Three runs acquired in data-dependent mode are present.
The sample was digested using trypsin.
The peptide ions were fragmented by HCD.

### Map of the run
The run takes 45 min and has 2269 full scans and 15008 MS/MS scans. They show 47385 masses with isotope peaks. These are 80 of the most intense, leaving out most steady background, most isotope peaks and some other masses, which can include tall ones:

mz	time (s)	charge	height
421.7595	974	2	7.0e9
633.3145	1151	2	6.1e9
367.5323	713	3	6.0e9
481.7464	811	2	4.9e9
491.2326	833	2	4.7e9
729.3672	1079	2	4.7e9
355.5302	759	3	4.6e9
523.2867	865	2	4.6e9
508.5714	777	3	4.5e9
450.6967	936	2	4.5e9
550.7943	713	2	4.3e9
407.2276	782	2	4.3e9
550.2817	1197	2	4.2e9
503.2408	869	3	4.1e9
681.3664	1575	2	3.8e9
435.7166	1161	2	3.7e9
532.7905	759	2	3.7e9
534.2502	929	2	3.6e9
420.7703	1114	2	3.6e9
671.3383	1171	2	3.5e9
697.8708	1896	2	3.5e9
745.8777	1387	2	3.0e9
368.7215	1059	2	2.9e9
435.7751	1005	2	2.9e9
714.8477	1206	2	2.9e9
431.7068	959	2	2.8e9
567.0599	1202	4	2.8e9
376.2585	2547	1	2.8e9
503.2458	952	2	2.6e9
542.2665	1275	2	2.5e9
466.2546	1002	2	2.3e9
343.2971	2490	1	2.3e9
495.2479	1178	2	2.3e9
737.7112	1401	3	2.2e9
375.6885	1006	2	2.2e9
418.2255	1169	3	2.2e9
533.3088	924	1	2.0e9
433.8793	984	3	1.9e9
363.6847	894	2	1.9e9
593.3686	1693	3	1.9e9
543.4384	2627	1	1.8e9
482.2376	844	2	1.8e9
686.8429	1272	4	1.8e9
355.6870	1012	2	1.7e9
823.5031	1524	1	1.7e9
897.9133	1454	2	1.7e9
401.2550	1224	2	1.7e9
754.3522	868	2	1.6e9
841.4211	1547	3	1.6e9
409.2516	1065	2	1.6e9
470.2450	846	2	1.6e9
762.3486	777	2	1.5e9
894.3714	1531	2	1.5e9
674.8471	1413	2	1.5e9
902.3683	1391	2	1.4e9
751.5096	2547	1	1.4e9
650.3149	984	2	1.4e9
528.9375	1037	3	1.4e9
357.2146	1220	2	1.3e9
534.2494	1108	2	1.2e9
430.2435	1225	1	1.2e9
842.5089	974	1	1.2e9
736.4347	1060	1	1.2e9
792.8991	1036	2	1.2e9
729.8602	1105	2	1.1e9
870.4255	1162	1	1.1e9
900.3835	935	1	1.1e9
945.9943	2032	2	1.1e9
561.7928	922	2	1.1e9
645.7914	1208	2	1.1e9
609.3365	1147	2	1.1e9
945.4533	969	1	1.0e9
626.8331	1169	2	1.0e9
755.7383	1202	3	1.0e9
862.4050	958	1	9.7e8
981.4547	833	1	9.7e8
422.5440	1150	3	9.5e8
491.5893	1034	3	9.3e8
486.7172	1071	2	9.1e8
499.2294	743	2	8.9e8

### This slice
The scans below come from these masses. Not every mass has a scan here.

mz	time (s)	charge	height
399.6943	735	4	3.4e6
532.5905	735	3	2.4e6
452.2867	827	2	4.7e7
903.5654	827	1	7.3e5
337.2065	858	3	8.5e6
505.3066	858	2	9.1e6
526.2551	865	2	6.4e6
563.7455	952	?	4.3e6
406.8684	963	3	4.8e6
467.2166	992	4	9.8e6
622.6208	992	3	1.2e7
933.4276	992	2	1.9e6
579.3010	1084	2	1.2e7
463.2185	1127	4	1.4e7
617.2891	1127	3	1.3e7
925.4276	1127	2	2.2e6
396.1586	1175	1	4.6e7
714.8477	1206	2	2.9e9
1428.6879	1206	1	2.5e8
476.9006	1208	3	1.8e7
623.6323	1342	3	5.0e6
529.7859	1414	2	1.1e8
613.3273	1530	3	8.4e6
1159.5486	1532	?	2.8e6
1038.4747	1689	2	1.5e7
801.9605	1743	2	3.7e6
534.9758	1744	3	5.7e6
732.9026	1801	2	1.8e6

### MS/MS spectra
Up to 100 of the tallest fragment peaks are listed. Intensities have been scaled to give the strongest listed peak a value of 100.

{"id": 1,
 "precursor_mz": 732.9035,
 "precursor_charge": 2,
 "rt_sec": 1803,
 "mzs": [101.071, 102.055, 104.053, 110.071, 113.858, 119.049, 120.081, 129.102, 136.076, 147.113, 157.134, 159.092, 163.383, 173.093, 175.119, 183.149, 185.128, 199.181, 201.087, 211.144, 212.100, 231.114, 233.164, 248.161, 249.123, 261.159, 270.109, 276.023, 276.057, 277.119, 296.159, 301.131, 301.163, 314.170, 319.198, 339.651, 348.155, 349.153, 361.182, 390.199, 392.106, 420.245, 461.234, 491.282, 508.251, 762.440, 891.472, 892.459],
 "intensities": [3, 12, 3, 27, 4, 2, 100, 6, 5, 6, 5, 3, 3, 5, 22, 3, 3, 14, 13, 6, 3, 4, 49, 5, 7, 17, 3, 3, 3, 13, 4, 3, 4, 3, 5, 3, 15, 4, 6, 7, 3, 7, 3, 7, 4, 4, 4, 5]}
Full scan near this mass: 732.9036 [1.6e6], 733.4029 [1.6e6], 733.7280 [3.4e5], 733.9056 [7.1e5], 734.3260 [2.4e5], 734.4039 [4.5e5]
Rank 1: IFEALESALATATK
Assignment confidence: 99%
Labelled peaks: immonium E (102.055) | immonium F (120.081) | y1-H2O (129.102) | y1 (147.113) | internal-AL-CO (157.134) | internal-AT (173.093) | internal-AL (185.128) | internal-EA (201.087) | a2 (233.164) | y2 (248.161) | internal-FE-CO (249.123) | b2 (261.159) | internal-FE (277.119) | internal-EAL-H2O (296.159) | internal-EAL (314.170) | y3 (319.198) | internal-FEA (348.155) | b3 (390.199) | y4 (420.245) | b4 (461.234) | y5 (491.282) | y8 (762.440) | y9 (891.472)

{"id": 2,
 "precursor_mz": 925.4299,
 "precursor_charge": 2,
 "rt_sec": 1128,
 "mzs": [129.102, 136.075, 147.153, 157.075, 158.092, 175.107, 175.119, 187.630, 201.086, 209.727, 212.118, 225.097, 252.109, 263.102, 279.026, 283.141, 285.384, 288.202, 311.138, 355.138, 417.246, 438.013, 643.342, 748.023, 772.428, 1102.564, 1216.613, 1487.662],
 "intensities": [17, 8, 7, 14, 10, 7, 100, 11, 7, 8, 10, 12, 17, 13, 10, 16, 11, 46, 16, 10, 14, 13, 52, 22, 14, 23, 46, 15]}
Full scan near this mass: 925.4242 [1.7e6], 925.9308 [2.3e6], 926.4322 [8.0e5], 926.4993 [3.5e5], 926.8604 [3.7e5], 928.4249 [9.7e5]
Rank 1: FDFSHNEAMKPEEIR
Assignment confidence: 99%
Labelled peaks: y1-NH3 (158.092) | y1 (175.119) | internal-EA (201.086) | internal-SH (225.097) | internal-HN (252.109) | b2 (263.102) | y2 (288.202) | y3 (417.246) | y5 (643.342) | y9 (1102.564) | y10 (1216.613)

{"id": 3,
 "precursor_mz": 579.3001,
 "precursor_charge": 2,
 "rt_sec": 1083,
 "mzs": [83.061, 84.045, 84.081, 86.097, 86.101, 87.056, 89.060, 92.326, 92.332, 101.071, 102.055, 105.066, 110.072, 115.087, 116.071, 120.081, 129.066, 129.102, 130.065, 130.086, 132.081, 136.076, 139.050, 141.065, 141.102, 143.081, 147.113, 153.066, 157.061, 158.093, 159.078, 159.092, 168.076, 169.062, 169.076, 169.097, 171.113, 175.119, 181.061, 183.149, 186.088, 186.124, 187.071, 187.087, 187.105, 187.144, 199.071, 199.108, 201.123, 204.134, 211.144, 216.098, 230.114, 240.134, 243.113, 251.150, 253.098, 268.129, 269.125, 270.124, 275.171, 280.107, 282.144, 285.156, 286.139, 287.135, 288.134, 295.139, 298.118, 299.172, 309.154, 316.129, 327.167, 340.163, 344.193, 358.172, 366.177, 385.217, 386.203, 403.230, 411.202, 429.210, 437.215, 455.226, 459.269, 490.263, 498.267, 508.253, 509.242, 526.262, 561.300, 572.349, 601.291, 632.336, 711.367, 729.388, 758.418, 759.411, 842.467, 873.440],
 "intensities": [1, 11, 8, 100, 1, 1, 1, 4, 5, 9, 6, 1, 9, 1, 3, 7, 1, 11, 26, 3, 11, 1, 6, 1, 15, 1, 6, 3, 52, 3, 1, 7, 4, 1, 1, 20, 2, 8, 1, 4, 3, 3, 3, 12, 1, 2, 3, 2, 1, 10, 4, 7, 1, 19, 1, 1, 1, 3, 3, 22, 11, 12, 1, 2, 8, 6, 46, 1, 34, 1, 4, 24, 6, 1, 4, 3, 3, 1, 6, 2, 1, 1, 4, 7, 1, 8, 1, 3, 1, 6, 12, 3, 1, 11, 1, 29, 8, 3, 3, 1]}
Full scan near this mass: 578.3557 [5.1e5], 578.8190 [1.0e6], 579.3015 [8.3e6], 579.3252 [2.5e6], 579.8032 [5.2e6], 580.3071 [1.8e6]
Rank 1: EWLPAASQAGK
Assignment confidence: 99%
Labelled peaks: immonium E-H2O (84.045) | immonium K-NH3 (84.081) | immonium L/I (86.097) | immonium Q (101.071) | a1 (102.055) | internal-AA-CO (115.087) | internal-AG (129.066) | y1-H2O (129.102) | y1-NH3 (130.086) | internal-AS-H2O (141.065) | internal-PA-CO (141.102) | internal-AA (143.081) | y1 (147.113) | internal-AS (159.078) | immonium W (159.092) | internal-PA (169.097) | internal-LP-CO (183.149) | y2-H2O (186.124) | y2 (204.134) | internal-LP (211.144) | internal-SQ (216.098) | internal-AAS (230.114) | internal-PAA (240.134) | internal-ASQ-H2O (269.125) | y3 (275.171) | internal-ASQ (287.135) | a2 (288.134) | b2-H2O (298.118) | b2 (316.129) | internal-PAAS (327.167) | internal-AASQ (358.172) | y4-H2O (385.217) | y4-NH3 (386.203) | y4 (403.230) | b3-H2O (411.202) | b3 (429.210) | internal-PAASQ (455.226) | y5 (490.263) | a4 (498.267) | b4-H2O (508.253) | b4 (526.262) | y6 (561.300) | y7 (632.336) | y8 (729.388) | y9 (842.467)
Another precursor seems to contribute: QGVDADINGLR (2+), giving y1 (175.119) | b2 (186.088) | b3 (285.156) | y4 (459.269) | y5 (572.349) | y7 (758.418) | y8 (873.440)

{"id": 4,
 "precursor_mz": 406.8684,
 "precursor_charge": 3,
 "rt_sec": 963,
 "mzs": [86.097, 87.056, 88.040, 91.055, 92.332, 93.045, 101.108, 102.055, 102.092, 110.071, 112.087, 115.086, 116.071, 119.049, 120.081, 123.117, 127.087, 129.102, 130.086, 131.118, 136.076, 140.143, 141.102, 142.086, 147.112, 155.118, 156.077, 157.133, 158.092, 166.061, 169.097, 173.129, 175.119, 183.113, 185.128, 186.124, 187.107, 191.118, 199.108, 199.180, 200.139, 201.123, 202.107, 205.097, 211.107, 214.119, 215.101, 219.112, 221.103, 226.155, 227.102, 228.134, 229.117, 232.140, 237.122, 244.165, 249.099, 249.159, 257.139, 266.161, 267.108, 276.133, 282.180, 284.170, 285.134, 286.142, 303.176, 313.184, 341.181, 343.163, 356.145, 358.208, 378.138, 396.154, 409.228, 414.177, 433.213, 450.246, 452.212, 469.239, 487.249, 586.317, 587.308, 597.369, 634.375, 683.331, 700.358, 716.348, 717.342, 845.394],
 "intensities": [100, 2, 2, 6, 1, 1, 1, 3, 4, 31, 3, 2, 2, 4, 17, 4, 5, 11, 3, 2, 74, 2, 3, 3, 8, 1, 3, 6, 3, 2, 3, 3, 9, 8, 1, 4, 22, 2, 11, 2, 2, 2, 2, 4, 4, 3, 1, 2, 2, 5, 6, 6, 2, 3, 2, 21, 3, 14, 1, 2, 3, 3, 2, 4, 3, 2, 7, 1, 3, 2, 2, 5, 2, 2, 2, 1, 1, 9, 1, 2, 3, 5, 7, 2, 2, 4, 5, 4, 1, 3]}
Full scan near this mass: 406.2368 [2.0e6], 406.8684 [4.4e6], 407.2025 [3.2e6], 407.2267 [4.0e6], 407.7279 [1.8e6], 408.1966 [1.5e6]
Rank 1: YLPEEHFAGR
Assignment confidence: 99%
Labelled peaks: immonium L/I (86.097) | immonium E (102.055) | immonium H (110.071) | immonium R-NH3 (112.087) | immonium F (120.081) | immonium Y (136.076) | y1-NH3 (158.092) | y1 (175.119) | internal-FA-CO (191.118) | internal-PE-CO (199.108) | internal-FA (219.112) | internal-PE (227.102) | y2 (232.140) | internal-EH-H2O (249.099) | a2 (249.159) | internal-HF-CO (257.139) | internal-EH (267.108) | internal-FAG (276.133) | internal-HF (285.134) | y3 (303.176) | internal-PEE (356.145) | internal-EEH-H2O (378.138) | internal-EEH (396.154) | internal-EHF (414.177) | y4 (450.246) | y5 (587.308) | y6 (716.348) | y7 (845.394)
Another precursor seems to contribute: LNVENPK (2+), giving y1 (147.112) | b2 (228.134) | y2 (244.165) | y3 (358.208) | y4 (487.249) | y5 (586.317) | y6 (700.358)

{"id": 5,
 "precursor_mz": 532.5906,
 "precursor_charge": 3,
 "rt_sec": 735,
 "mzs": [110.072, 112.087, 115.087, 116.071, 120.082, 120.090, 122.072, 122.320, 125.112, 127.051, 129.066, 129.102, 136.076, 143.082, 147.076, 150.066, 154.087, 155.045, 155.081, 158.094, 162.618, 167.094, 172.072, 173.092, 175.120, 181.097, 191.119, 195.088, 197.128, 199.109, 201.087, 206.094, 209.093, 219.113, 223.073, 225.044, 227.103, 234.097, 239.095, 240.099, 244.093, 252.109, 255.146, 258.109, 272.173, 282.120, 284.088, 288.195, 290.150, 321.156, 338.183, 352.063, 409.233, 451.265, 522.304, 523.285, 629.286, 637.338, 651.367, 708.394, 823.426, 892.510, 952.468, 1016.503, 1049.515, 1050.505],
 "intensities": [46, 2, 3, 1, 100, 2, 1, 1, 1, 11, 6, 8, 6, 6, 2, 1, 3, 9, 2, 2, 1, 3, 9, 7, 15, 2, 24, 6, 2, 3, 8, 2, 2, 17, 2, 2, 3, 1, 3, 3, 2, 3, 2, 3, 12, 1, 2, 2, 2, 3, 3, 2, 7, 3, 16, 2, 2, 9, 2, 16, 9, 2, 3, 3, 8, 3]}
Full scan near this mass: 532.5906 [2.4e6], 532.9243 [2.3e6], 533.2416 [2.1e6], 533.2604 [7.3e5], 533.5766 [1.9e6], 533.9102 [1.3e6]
Rank 1: FAAEEPENGKNHPR
Assignment confidence: 99%
Labelled peaks: immonium H (110.072) | immonium R-NH3 (112.087) | internal-AA-CO (115.087) | immonium F (120.082) | internal-AA (143.082) | y1-NH3 (158.094) | internal-NG (172.072) | internal-AE-CO (173.092) | y1 (175.120) | a2 (191.119) | internal-EP-CO (199.109) | internal-AE (201.087) | internal-EP-H2O (209.093) | b2 (219.113) | internal-EP (227.103) | internal-EN (244.093) | internal-NH (252.109) | y2-NH3 (255.146) | y2 (272.173) | b3 (290.150) | y3 (409.233) | y5 (651.367) | y6 (708.394)

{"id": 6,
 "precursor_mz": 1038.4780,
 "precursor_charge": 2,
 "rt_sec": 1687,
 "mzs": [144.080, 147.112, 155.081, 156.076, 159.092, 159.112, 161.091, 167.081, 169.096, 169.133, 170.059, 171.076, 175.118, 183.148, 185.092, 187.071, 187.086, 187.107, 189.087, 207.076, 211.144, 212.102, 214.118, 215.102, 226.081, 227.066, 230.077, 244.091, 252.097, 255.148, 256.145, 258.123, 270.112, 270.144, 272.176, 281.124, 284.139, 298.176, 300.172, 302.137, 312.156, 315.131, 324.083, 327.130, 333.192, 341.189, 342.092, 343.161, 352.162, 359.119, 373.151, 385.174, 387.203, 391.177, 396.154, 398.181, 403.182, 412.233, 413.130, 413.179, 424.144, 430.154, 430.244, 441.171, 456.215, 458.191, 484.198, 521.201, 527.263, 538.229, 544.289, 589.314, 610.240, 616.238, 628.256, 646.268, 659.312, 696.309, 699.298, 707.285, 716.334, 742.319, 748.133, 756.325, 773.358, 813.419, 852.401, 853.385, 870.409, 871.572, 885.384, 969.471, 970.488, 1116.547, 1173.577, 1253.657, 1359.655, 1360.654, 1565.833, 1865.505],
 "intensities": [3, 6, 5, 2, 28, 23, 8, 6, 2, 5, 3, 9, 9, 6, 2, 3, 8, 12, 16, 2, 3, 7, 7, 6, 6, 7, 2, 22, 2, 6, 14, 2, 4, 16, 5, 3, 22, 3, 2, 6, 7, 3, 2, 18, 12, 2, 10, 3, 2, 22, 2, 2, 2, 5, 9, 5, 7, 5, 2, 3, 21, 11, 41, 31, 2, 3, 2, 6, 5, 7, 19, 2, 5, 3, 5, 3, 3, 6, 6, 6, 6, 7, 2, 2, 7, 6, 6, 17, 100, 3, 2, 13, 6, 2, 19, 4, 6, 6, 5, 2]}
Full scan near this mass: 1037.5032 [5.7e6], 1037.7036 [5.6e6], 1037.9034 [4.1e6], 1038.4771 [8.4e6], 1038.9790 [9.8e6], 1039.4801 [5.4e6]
Rank 1: TSVDQDAWGFVPGGDNPWK
Assignment confidence: 99%
Labelled peaks: y1 (147.112) | internal-PG (155.081) | immonium W (159.092) | internal-SV-CO (159.112) | a2 (161.091) | internal-SV-H2O (169.096) | b2-H2O (171.076) | internal-DA (187.071) | internal-SV (187.107) | b2 (189.087) | internal-NP (212.102) | internal-VD (215.102) | internal-DN (230.077) | internal-DQ (244.091) | internal-PW-CO (256.145) | internal-AW (258.123) | b3-H2O (270.144) | internal-PW (284.139) | internal-SVD (302.137) | internal-QDA (315.131) | internal-DNP (327.130) | y2 (333.192) | internal-VDQ (343.161) | internal-DQD (359.119) | internal-DAW (373.151) | b4-H2O (385.174) | internal-WGF (391.177) | internal-NPW (398.181) | b4 (403.182) | y3-H2O (412.233) | internal-DQDA (430.154) | y3 (430.244) | internal-PGGDN (441.171) | internal-VDQD (458.191) | y4-NH3 (527.263) | internal-PGGDNP (538.229) | y4 (544.289) | b6-H2O (628.256) | b6 (646.268) | y5 (659.312) | b7-H2O (699.298) | y6 (716.334) | y7-NH3 (756.325) | y7 (773.358) | y8-H2O (852.401) | y8-NH3 (853.385) | y8 (870.409) | b8-H2O (885.384) | y9 (969.471) | y10 (1116.547) | y11 (1173.577) | y12 (1359.655) | y12 M+1 (1360.654)

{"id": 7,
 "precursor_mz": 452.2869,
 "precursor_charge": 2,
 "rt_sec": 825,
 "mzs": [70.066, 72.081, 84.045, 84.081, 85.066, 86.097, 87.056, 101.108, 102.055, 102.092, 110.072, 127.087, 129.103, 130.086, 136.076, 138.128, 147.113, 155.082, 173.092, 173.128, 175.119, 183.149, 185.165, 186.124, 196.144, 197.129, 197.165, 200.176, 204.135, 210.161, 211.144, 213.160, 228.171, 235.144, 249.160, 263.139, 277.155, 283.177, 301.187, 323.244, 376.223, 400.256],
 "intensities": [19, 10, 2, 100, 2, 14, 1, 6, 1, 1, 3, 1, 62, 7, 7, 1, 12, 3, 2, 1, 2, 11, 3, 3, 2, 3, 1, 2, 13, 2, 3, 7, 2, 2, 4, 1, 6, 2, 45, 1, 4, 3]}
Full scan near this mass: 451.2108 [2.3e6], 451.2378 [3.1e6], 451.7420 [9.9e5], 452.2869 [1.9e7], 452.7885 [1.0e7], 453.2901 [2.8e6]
Rank 1: KVIYVPGK
Assignment confidence: 99%
Labelled peaks: immonium P (70.066) | immonium V (72.081) | immonium K-NH3 (84.081) | immonium L/I (86.097) | a1 (101.108) | y1-H2O (129.103) | y1-NH3 (130.086) | immonium Y (136.076) | y1 (147.113) | y2-H2O (186.124) | a2 (200.176) | y2 (204.135) | b2-H2O (210.161) | b2-NH3 (211.144) | b2 (228.171) | y3-H2O (283.177) | y3 (301.187) | b3-H2O (323.244) | internal-VIY (376.223) | y4 (400.256)

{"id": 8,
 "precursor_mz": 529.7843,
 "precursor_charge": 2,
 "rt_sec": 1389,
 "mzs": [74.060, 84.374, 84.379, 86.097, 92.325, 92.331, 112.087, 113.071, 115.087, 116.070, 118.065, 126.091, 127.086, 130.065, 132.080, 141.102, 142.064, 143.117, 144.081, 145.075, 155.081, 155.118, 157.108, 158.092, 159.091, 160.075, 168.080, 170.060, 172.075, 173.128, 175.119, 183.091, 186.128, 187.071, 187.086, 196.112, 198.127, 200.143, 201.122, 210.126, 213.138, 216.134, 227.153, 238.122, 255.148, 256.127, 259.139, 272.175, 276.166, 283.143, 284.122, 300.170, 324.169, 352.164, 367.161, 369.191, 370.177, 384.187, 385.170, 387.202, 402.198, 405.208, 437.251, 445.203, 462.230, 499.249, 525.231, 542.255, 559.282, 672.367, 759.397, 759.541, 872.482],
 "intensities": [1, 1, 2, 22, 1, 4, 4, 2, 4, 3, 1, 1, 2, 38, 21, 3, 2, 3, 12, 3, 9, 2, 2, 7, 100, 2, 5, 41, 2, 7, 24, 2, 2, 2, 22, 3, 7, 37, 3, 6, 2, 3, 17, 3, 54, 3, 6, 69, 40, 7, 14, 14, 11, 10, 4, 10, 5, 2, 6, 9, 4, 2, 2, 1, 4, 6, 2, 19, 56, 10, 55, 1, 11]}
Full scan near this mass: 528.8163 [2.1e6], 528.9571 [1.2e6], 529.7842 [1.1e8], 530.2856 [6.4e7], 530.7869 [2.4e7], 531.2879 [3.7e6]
Rank 1: WLSLPGETR
Assignment confidence: 99%
Labelled peaks: immonium T (74.060) | immonium L/I (86.097) | immonium R-NH3 (112.087) | internal-PG-CO (127.086) | internal-PG (155.081) | y1-H2O (157.108) | y1-NH3 (158.092) | immonium W (159.091) | internal-LS-CO (173.128) | y1 (175.119) | internal-GE (187.071) | internal-LS (201.122) | y2-NH3 (259.139) | a2 (272.175) | y2 (276.166) | internal-PGE (284.122) | b2 (300.170) | b3-H2O (369.191) | internal-PGET (385.170) | b3 (387.202) | y3 (405.208) | y4-NH3 (445.203) | y4 (462.230) | y5-NH3 (542.255) | y5 (559.282) | y6 (672.367) | y7 (759.397) | y8 (872.482)

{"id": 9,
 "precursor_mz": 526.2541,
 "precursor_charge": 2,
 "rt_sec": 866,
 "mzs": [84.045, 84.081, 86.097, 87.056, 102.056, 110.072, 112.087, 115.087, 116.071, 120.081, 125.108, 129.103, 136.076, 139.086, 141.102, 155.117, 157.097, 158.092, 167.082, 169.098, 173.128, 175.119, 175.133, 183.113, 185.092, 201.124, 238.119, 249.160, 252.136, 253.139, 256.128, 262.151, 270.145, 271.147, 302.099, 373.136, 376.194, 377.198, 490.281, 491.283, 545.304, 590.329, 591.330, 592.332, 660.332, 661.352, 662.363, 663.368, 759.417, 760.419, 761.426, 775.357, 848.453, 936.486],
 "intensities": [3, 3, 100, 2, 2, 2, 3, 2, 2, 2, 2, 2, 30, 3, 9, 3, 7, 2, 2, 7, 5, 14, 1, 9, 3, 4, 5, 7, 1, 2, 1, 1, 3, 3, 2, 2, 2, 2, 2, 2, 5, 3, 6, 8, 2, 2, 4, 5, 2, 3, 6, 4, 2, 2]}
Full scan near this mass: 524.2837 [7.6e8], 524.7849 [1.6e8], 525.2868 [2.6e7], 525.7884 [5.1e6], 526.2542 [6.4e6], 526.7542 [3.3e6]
Rank 1: IYDDAAVER
Assignment confidence: 98%
Labelled peaks: immonium E-H2O (84.045) | immonium L/I (86.097) | immonium E (102.056) | immonium R-NH3 (112.087) | immonium Y (136.076) | y1-NH3 (158.092) | y1 (175.119) | a2 (249.160) | internal-DDA (302.099) | internal-DDAA (373.136) | y5 (545.304) | y6 (660.332) | y7 (775.357)

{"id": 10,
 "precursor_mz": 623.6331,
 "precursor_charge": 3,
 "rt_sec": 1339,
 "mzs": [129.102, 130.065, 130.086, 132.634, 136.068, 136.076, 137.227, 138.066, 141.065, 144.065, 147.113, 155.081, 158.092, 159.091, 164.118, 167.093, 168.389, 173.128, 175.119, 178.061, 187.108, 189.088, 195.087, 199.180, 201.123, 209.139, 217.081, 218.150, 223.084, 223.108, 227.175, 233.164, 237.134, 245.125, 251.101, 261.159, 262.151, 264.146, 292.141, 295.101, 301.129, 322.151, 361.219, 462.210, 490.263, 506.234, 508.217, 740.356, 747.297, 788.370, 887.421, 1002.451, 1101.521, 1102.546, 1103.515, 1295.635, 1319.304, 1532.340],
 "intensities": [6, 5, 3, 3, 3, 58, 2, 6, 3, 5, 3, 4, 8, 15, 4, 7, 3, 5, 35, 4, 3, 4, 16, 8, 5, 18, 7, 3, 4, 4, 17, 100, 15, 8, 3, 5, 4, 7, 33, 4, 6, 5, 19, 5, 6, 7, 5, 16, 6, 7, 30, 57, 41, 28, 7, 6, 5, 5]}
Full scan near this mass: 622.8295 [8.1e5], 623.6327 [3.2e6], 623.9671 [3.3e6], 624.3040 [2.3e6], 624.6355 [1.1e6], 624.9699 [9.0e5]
Rank 1: FIDTPGHVDFSYEVSR
Assignment confidence: 99%
Labelled peaks: immonium Y (136.076) | internal-PG (155.081) | y1-NH3 (158.092) | internal-GH-CO (167.093) | y1 (175.119) | internal-VS (187.108) | internal-DT-CO (189.088) | internal-GH (195.087) | internal-HV-CO (209.139) | internal-DT (217.081) | internal-SY-CO (223.108) | a2 (233.164) | internal-HV (237.134) | y2-NH3 (245.125) | internal-SY (251.101) | b2 (261.159) | y2 (262.151) | internal-PGH (292.141) | y3 (361.219) | y4 (490.263) | internal-PGHVD (506.234) | y6 (740.356) | y7 (887.421) | y8 (1002.451) | y9 (1101.521)

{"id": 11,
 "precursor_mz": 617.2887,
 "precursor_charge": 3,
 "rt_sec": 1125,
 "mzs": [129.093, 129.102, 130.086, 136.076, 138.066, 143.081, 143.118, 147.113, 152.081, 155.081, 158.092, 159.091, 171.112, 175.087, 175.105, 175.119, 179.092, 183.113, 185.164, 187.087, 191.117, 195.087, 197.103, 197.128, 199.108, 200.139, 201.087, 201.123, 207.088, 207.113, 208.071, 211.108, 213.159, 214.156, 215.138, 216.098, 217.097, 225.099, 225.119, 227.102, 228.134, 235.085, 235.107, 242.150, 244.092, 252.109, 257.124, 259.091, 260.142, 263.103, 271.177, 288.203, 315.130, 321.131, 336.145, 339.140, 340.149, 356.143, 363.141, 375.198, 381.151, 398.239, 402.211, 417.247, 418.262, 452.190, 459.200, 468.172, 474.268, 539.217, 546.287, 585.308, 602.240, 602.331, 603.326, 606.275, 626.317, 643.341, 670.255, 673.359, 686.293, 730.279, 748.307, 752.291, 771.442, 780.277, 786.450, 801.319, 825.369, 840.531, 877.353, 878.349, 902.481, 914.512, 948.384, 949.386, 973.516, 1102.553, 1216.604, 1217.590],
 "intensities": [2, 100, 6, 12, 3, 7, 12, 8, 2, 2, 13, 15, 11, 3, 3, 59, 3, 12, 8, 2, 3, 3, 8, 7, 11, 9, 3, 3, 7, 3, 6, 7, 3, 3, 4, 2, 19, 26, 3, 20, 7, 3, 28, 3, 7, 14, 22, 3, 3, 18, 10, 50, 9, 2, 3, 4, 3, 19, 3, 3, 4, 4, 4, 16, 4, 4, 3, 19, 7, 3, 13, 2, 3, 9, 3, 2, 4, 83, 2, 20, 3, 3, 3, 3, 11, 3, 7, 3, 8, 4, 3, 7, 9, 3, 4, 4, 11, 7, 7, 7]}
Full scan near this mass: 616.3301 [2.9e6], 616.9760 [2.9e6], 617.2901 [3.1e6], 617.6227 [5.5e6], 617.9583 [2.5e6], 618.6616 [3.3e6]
The same neutral mass as scan 2, in a different charge state and at about the same time. The peaks in common include that scan's b2, y1, y2, y3, y5, y9 and y10.
Rank 1: FDFSHNEAMKPEEIR
Assignment confidence: 99%
Labelled peaks: y1-NH3 (158.092) | y1 (175.119) | a2 (235.107) | b2 (263.103) | y2-NH3 (271.177) | y2 (288.203) | internal-NEA (315.130) | internal-SHN-H2O (321.131) | internal-SHN (339.140) | internal-PEE (356.143) | internal-HNE-H2O (363.141) | internal-HNE (381.151) | y3 (417.247) | internal-HNEA (452.190) | y4 (546.287) | y5-NH3 (626.317) | y5 (643.341) | b6 (748.307) | y6 (771.442) | b7 (877.353) | y7 (902.481) | b8 (948.384) | b8 M+1 (949.386) | y8 (973.516) | y9 (1102.553) | y10 (1216.604)

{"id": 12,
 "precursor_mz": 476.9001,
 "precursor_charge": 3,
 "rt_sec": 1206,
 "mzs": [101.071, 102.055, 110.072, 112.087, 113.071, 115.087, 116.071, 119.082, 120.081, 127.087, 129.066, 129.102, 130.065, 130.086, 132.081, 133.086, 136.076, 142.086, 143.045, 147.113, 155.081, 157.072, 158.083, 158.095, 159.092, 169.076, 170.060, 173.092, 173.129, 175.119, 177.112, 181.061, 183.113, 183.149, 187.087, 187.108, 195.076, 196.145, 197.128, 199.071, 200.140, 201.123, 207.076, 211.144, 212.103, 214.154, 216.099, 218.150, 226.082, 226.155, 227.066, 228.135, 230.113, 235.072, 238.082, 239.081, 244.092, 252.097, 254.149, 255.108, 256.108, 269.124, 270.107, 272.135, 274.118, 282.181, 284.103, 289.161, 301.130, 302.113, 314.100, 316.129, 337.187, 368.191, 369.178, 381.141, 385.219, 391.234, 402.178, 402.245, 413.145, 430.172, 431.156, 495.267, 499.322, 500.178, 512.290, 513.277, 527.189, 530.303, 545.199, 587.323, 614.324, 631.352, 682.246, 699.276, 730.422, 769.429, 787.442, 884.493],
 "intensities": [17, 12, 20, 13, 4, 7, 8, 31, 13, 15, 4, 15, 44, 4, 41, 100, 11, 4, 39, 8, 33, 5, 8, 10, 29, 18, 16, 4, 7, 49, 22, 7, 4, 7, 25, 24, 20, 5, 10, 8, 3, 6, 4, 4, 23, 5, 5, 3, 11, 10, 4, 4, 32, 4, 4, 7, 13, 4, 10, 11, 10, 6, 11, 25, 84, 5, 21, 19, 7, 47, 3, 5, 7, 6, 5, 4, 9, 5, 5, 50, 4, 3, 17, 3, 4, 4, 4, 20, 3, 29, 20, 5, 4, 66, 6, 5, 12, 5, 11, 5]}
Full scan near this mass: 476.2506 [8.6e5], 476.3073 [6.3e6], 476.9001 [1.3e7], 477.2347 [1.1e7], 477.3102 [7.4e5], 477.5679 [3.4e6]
Rank 1: DWENPGVTQLNR
Assignment confidence: 99%
Labelled peaks: immonium Q (101.071) | immonium E (102.055) | immonium R-NH3 (112.087) | y1-NH3 (158.095) | immonium W (159.092) | y1 (175.119) | internal-PGV (254.149) | internal-NPG (269.124) | y2-NH3 (272.135) | a2 (274.118) | b2-H2O (284.103) | y2 (289.161) | b2 (302.113) | internal-NPGV (368.191) | y3-NH3 (385.219) | y3 (402.245) | b3-H2O (413.145) | internal-WEN (430.172) | b3 (431.156) | y4-H2O (512.290) | y4-NH3 (513.277) | b4-H2O (527.189) | y4 (530.303) | b4 (545.199) | y5-NH3 (614.324) | y5 (631.352) | b6-NH3 (682.246) | b6 (699.276) | y6 (730.422) | y7-H2O (769.429) | y7 (787.442) | y8 (884.493)

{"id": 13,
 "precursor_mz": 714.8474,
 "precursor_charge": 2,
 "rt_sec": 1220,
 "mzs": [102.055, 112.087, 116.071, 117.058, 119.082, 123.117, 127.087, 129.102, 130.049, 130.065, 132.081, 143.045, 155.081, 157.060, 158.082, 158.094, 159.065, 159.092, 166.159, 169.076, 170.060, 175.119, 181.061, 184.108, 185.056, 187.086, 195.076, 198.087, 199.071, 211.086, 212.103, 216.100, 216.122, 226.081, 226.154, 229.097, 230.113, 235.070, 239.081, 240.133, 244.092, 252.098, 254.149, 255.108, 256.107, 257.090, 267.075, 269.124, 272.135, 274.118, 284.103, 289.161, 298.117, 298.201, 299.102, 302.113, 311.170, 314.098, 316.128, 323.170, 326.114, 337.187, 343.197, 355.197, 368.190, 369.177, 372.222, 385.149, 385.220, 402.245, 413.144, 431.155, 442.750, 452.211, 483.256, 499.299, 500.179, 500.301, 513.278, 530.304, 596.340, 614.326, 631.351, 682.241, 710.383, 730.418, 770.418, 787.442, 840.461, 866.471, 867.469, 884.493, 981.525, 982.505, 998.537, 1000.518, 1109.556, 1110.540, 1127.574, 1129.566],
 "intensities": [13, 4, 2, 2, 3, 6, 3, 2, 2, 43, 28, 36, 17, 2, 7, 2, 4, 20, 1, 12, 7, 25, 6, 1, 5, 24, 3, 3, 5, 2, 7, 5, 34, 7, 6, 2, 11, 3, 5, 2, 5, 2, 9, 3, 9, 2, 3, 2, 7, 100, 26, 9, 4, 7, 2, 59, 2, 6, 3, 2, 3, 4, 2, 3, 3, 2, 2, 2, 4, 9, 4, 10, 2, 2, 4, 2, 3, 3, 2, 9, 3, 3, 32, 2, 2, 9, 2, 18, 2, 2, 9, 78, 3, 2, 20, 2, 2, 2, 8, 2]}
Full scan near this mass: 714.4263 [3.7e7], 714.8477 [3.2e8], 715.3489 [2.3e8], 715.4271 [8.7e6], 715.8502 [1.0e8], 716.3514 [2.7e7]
Same neutral mass as scan 12, at another charge and at about the same time. Recurring here: that scan's y1, y2, y3, y4, y5, y6, y7 and y8.
Rank 1: DWENPGVTQLNR
Assignment confidence: 99%
Labelled peaks: immonium E (102.055) | immonium R-NH3 (112.087) | internal-PG-CO (127.087) | internal-PG (155.081) | y1-NH3 (158.094) | immonium W (159.092) | y1 (175.119) | internal-NP-CO (184.108) | internal-NP (212.103) | internal-EN-CO (216.100) | internal-EN-H2O (226.081) | internal-TQ (230.113) | internal-EN (244.092) | internal-PGV (254.149) | internal-NPG (269.124) | y2-NH3 (272.135) | a2 (274.118) | b2-H2O (284.103) | y2 (289.161) | internal-WE-H2O (298.117) | b2 (302.113) | internal-WE (316.128) | internal-TQL (343.197) | internal-PGVT (355.197) | internal-NPGV (368.190) | y3-NH3 (385.220) | y3 (402.245) | b3-H2O (413.144) | b3 (431.155) | y8++ (442.750) | internal-PGVTQ (483.256) | y4-NH3 (513.278) | y4 (530.304) | internal-PGVTQL (596.340) | y5-NH3 (614.326) | y5 (631.351) | b6-NH3 (682.241) | y6 (730.418) | y7-NH3 (770.418) | y7 (787.442) | y8-NH3 (867.469) | y8 (884.493) | y9 (998.537) | y10 (1127.574)

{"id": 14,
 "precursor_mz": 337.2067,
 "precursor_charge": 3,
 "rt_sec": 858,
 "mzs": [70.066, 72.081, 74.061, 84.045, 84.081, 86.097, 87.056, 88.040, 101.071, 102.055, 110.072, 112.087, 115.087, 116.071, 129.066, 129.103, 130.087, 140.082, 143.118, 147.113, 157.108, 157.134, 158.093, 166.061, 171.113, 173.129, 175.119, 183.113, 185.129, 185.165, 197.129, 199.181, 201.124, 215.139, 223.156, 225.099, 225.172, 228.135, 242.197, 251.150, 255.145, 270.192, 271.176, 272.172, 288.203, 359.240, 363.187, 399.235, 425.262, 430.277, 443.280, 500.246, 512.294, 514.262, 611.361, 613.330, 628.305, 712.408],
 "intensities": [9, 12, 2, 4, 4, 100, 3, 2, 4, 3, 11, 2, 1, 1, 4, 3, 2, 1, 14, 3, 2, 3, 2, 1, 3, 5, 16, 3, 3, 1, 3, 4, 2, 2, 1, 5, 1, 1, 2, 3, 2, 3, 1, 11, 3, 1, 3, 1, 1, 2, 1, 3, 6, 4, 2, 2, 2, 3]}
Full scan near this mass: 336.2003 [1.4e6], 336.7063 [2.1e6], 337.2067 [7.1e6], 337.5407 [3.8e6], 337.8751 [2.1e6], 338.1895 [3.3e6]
Rank 1: IIAVIHSEK
Assignment confidence: 98%
Labelled peaks: immonium V (72.081) | y1++ (74.061) | immonium E-H2O (84.045) | immonium K-NH3 (84.081) | immonium L/I (86.097) | immonium E (102.055) | immonium H (110.072) | y1-H2O (129.103) | y1-NH3 (130.087) | internal-AV-CO (143.118) | y1 (147.113) | internal-IA-CO (157.134) | internal-AV (171.113) | internal-IA (185.129) | a2 (199.181) | internal-IH-CO (223.156) | internal-HS (225.099) | internal-IH (251.150) | y3 (363.187) | y4 (500.246) | y5 (613.330)
Another precursor seems to contribute: AGGLTVSHLR (3+), giving b2 (129.066) | y1 (175.119) | y2 (288.203) | y3 (425.262) | y4 (512.294) | y5 (611.361) | y6 (712.408)

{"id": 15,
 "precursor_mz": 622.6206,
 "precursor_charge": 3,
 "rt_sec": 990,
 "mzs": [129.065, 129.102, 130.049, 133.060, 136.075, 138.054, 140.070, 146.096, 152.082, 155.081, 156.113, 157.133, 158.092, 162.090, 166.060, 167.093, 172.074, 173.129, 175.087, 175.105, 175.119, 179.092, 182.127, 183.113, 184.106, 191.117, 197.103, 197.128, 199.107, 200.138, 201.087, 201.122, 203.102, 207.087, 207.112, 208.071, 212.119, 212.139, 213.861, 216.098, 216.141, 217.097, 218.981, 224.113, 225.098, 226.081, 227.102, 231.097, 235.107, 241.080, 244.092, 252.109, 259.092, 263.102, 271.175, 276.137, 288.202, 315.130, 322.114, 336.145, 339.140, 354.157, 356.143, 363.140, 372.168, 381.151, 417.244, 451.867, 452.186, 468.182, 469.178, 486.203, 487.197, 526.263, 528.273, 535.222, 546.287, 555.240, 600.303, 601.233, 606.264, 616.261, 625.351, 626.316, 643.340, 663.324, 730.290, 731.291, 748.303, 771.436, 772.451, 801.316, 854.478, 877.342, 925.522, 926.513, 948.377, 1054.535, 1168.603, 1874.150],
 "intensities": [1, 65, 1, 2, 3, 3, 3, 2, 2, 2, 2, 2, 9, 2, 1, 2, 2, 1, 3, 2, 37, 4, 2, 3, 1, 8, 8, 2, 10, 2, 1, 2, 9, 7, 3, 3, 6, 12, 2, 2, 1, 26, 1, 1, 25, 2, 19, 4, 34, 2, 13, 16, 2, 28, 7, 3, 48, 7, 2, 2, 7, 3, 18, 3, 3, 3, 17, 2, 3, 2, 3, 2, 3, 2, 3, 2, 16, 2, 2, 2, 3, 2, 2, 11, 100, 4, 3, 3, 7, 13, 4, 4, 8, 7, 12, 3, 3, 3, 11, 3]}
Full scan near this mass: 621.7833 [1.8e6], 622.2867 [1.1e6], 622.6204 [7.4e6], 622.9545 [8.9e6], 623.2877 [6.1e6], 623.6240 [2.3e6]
Compared with scan 2, this peptide measures about 15.99 Da heavier. The peaks in common include that scan's b2, y1, y2, y3 and y5.
Rank 1: FDFSHNEAM[+15.9949]KPEEIR
Assignment confidence: 99%
Labelled peaks: y1-NH3 (158.092) | y1 (175.119) | internal-SH-CO (197.103) | internal-PE-CO (199.107) | internal-EA (201.087) | internal-SH-H2O (207.087) | internal-NE-CO (216.098) | internal-HN-CO (224.113) | internal-SH (225.098) | internal-NE-H2O (226.081) | internal-PE (227.102) | internal-EE-CO (231.097) | a2 (235.107) | internal-EE-H2O (241.080) | internal-NE (244.092) | internal-HN (252.109) | internal-EE (259.092) | b2 (263.102) | y2-NH3 (271.175) | internal-M[+15.9949]K (276.137) | y2 (288.202) | internal-NEA (315.130) | internal-SHN (339.140) | internal-FSH-H2O (354.157) | internal-PEE (356.143) | internal-HNE-H2O (363.140) | internal-FSH (372.168) | internal-HNE (381.151) | y3 (417.244) | internal-HNEA (452.186) | internal-SHNE (468.182) | y4-H2O (528.273) | y4 (546.287) | y5-NH3 (626.316) | y5 (643.340) | b6-H2O (730.290) | b6 (748.303) | y6 (771.436) | b7 (877.342) | b8 (948.377)

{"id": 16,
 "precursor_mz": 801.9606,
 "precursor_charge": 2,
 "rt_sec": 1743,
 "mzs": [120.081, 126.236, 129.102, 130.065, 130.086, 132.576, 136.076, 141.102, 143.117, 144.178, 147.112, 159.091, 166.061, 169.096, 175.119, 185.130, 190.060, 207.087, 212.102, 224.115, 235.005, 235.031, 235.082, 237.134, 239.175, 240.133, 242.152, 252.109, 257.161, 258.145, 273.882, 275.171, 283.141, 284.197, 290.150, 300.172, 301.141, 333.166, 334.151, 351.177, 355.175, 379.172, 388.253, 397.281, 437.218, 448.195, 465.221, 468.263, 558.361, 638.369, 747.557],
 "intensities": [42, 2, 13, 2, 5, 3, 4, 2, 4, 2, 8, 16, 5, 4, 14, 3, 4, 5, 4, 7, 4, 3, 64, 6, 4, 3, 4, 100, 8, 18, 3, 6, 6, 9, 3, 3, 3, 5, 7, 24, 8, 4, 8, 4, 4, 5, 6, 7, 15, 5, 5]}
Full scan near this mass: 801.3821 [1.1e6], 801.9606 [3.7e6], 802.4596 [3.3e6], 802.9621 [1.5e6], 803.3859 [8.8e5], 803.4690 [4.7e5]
Rank 1: NHVNPAWLIGLLQK
Assignment confidence: 99%
Labelled peaks: y1-H2O (129.102) | y1-NH3 (130.086) | internal-PA-CO (141.102) | y1 (147.112) | immonium W (159.091) | internal-PA (169.096) | internal-NP (212.102) | a2 (224.115) | b2-NH3 (235.082) | internal-HV (237.134) | internal-LQ (242.152) | b2 (252.109) | y2-H2O (257.161) | y2-NH3 (258.145) | y2 (275.171) | internal-NPA (283.141) | internal-LIG (284.197) | internal-WL (300.172) | b3-H2O (333.166) | b3-NH3 (334.151) | b3 (351.177) | internal-PAW (355.175) | y3 (388.253) | internal-LIGL (397.281) | b4-NH3 (448.195) | b4 (465.221) | internal-PAWL (468.263) | y5 (558.361) | internal-PAWLIG (638.369)

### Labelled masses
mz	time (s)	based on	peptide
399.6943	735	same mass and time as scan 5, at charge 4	FAAEEPENGKNHPR
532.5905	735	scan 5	FAAEEPENGKNHPR
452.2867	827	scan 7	KVIYVPGK
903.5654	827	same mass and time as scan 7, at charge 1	KVIYVPGK
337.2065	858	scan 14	IIAVIHSEK
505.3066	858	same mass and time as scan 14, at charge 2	IIAVIHSEK
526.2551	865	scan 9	IYDDAAVER
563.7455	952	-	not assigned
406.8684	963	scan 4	YLPEEHFAGR
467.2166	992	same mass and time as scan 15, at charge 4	FDFSHNEAM[+15.9949]KPEEIR
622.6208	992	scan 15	FDFSHNEAM[+15.9949]KPEEIR
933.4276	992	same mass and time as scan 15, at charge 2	FDFSHNEAM[+15.9949]KPEEIR
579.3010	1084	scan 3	EWLPAASQAGK
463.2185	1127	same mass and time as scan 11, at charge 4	FDFSHNEAMKPEEIR
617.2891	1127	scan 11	FDFSHNEAMKPEEIR
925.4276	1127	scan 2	FDFSHNEAMKPEEIR
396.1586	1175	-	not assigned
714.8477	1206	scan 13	DWENPGVTQLNR
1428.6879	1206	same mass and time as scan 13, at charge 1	DWENPGVTQLNR
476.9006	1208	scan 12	DWENPGVTQLNR
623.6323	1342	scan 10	FIDTPGHVDFSYEVSR
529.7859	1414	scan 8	WLSLPGETR
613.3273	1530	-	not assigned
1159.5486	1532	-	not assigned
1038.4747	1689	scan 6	TSVDQDAWGFVPGGDNPWK
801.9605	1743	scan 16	NHVNPAWLIGLLQK
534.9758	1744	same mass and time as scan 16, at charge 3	NHVNPAWLIGLLQK
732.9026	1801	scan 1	IFEALESALATATK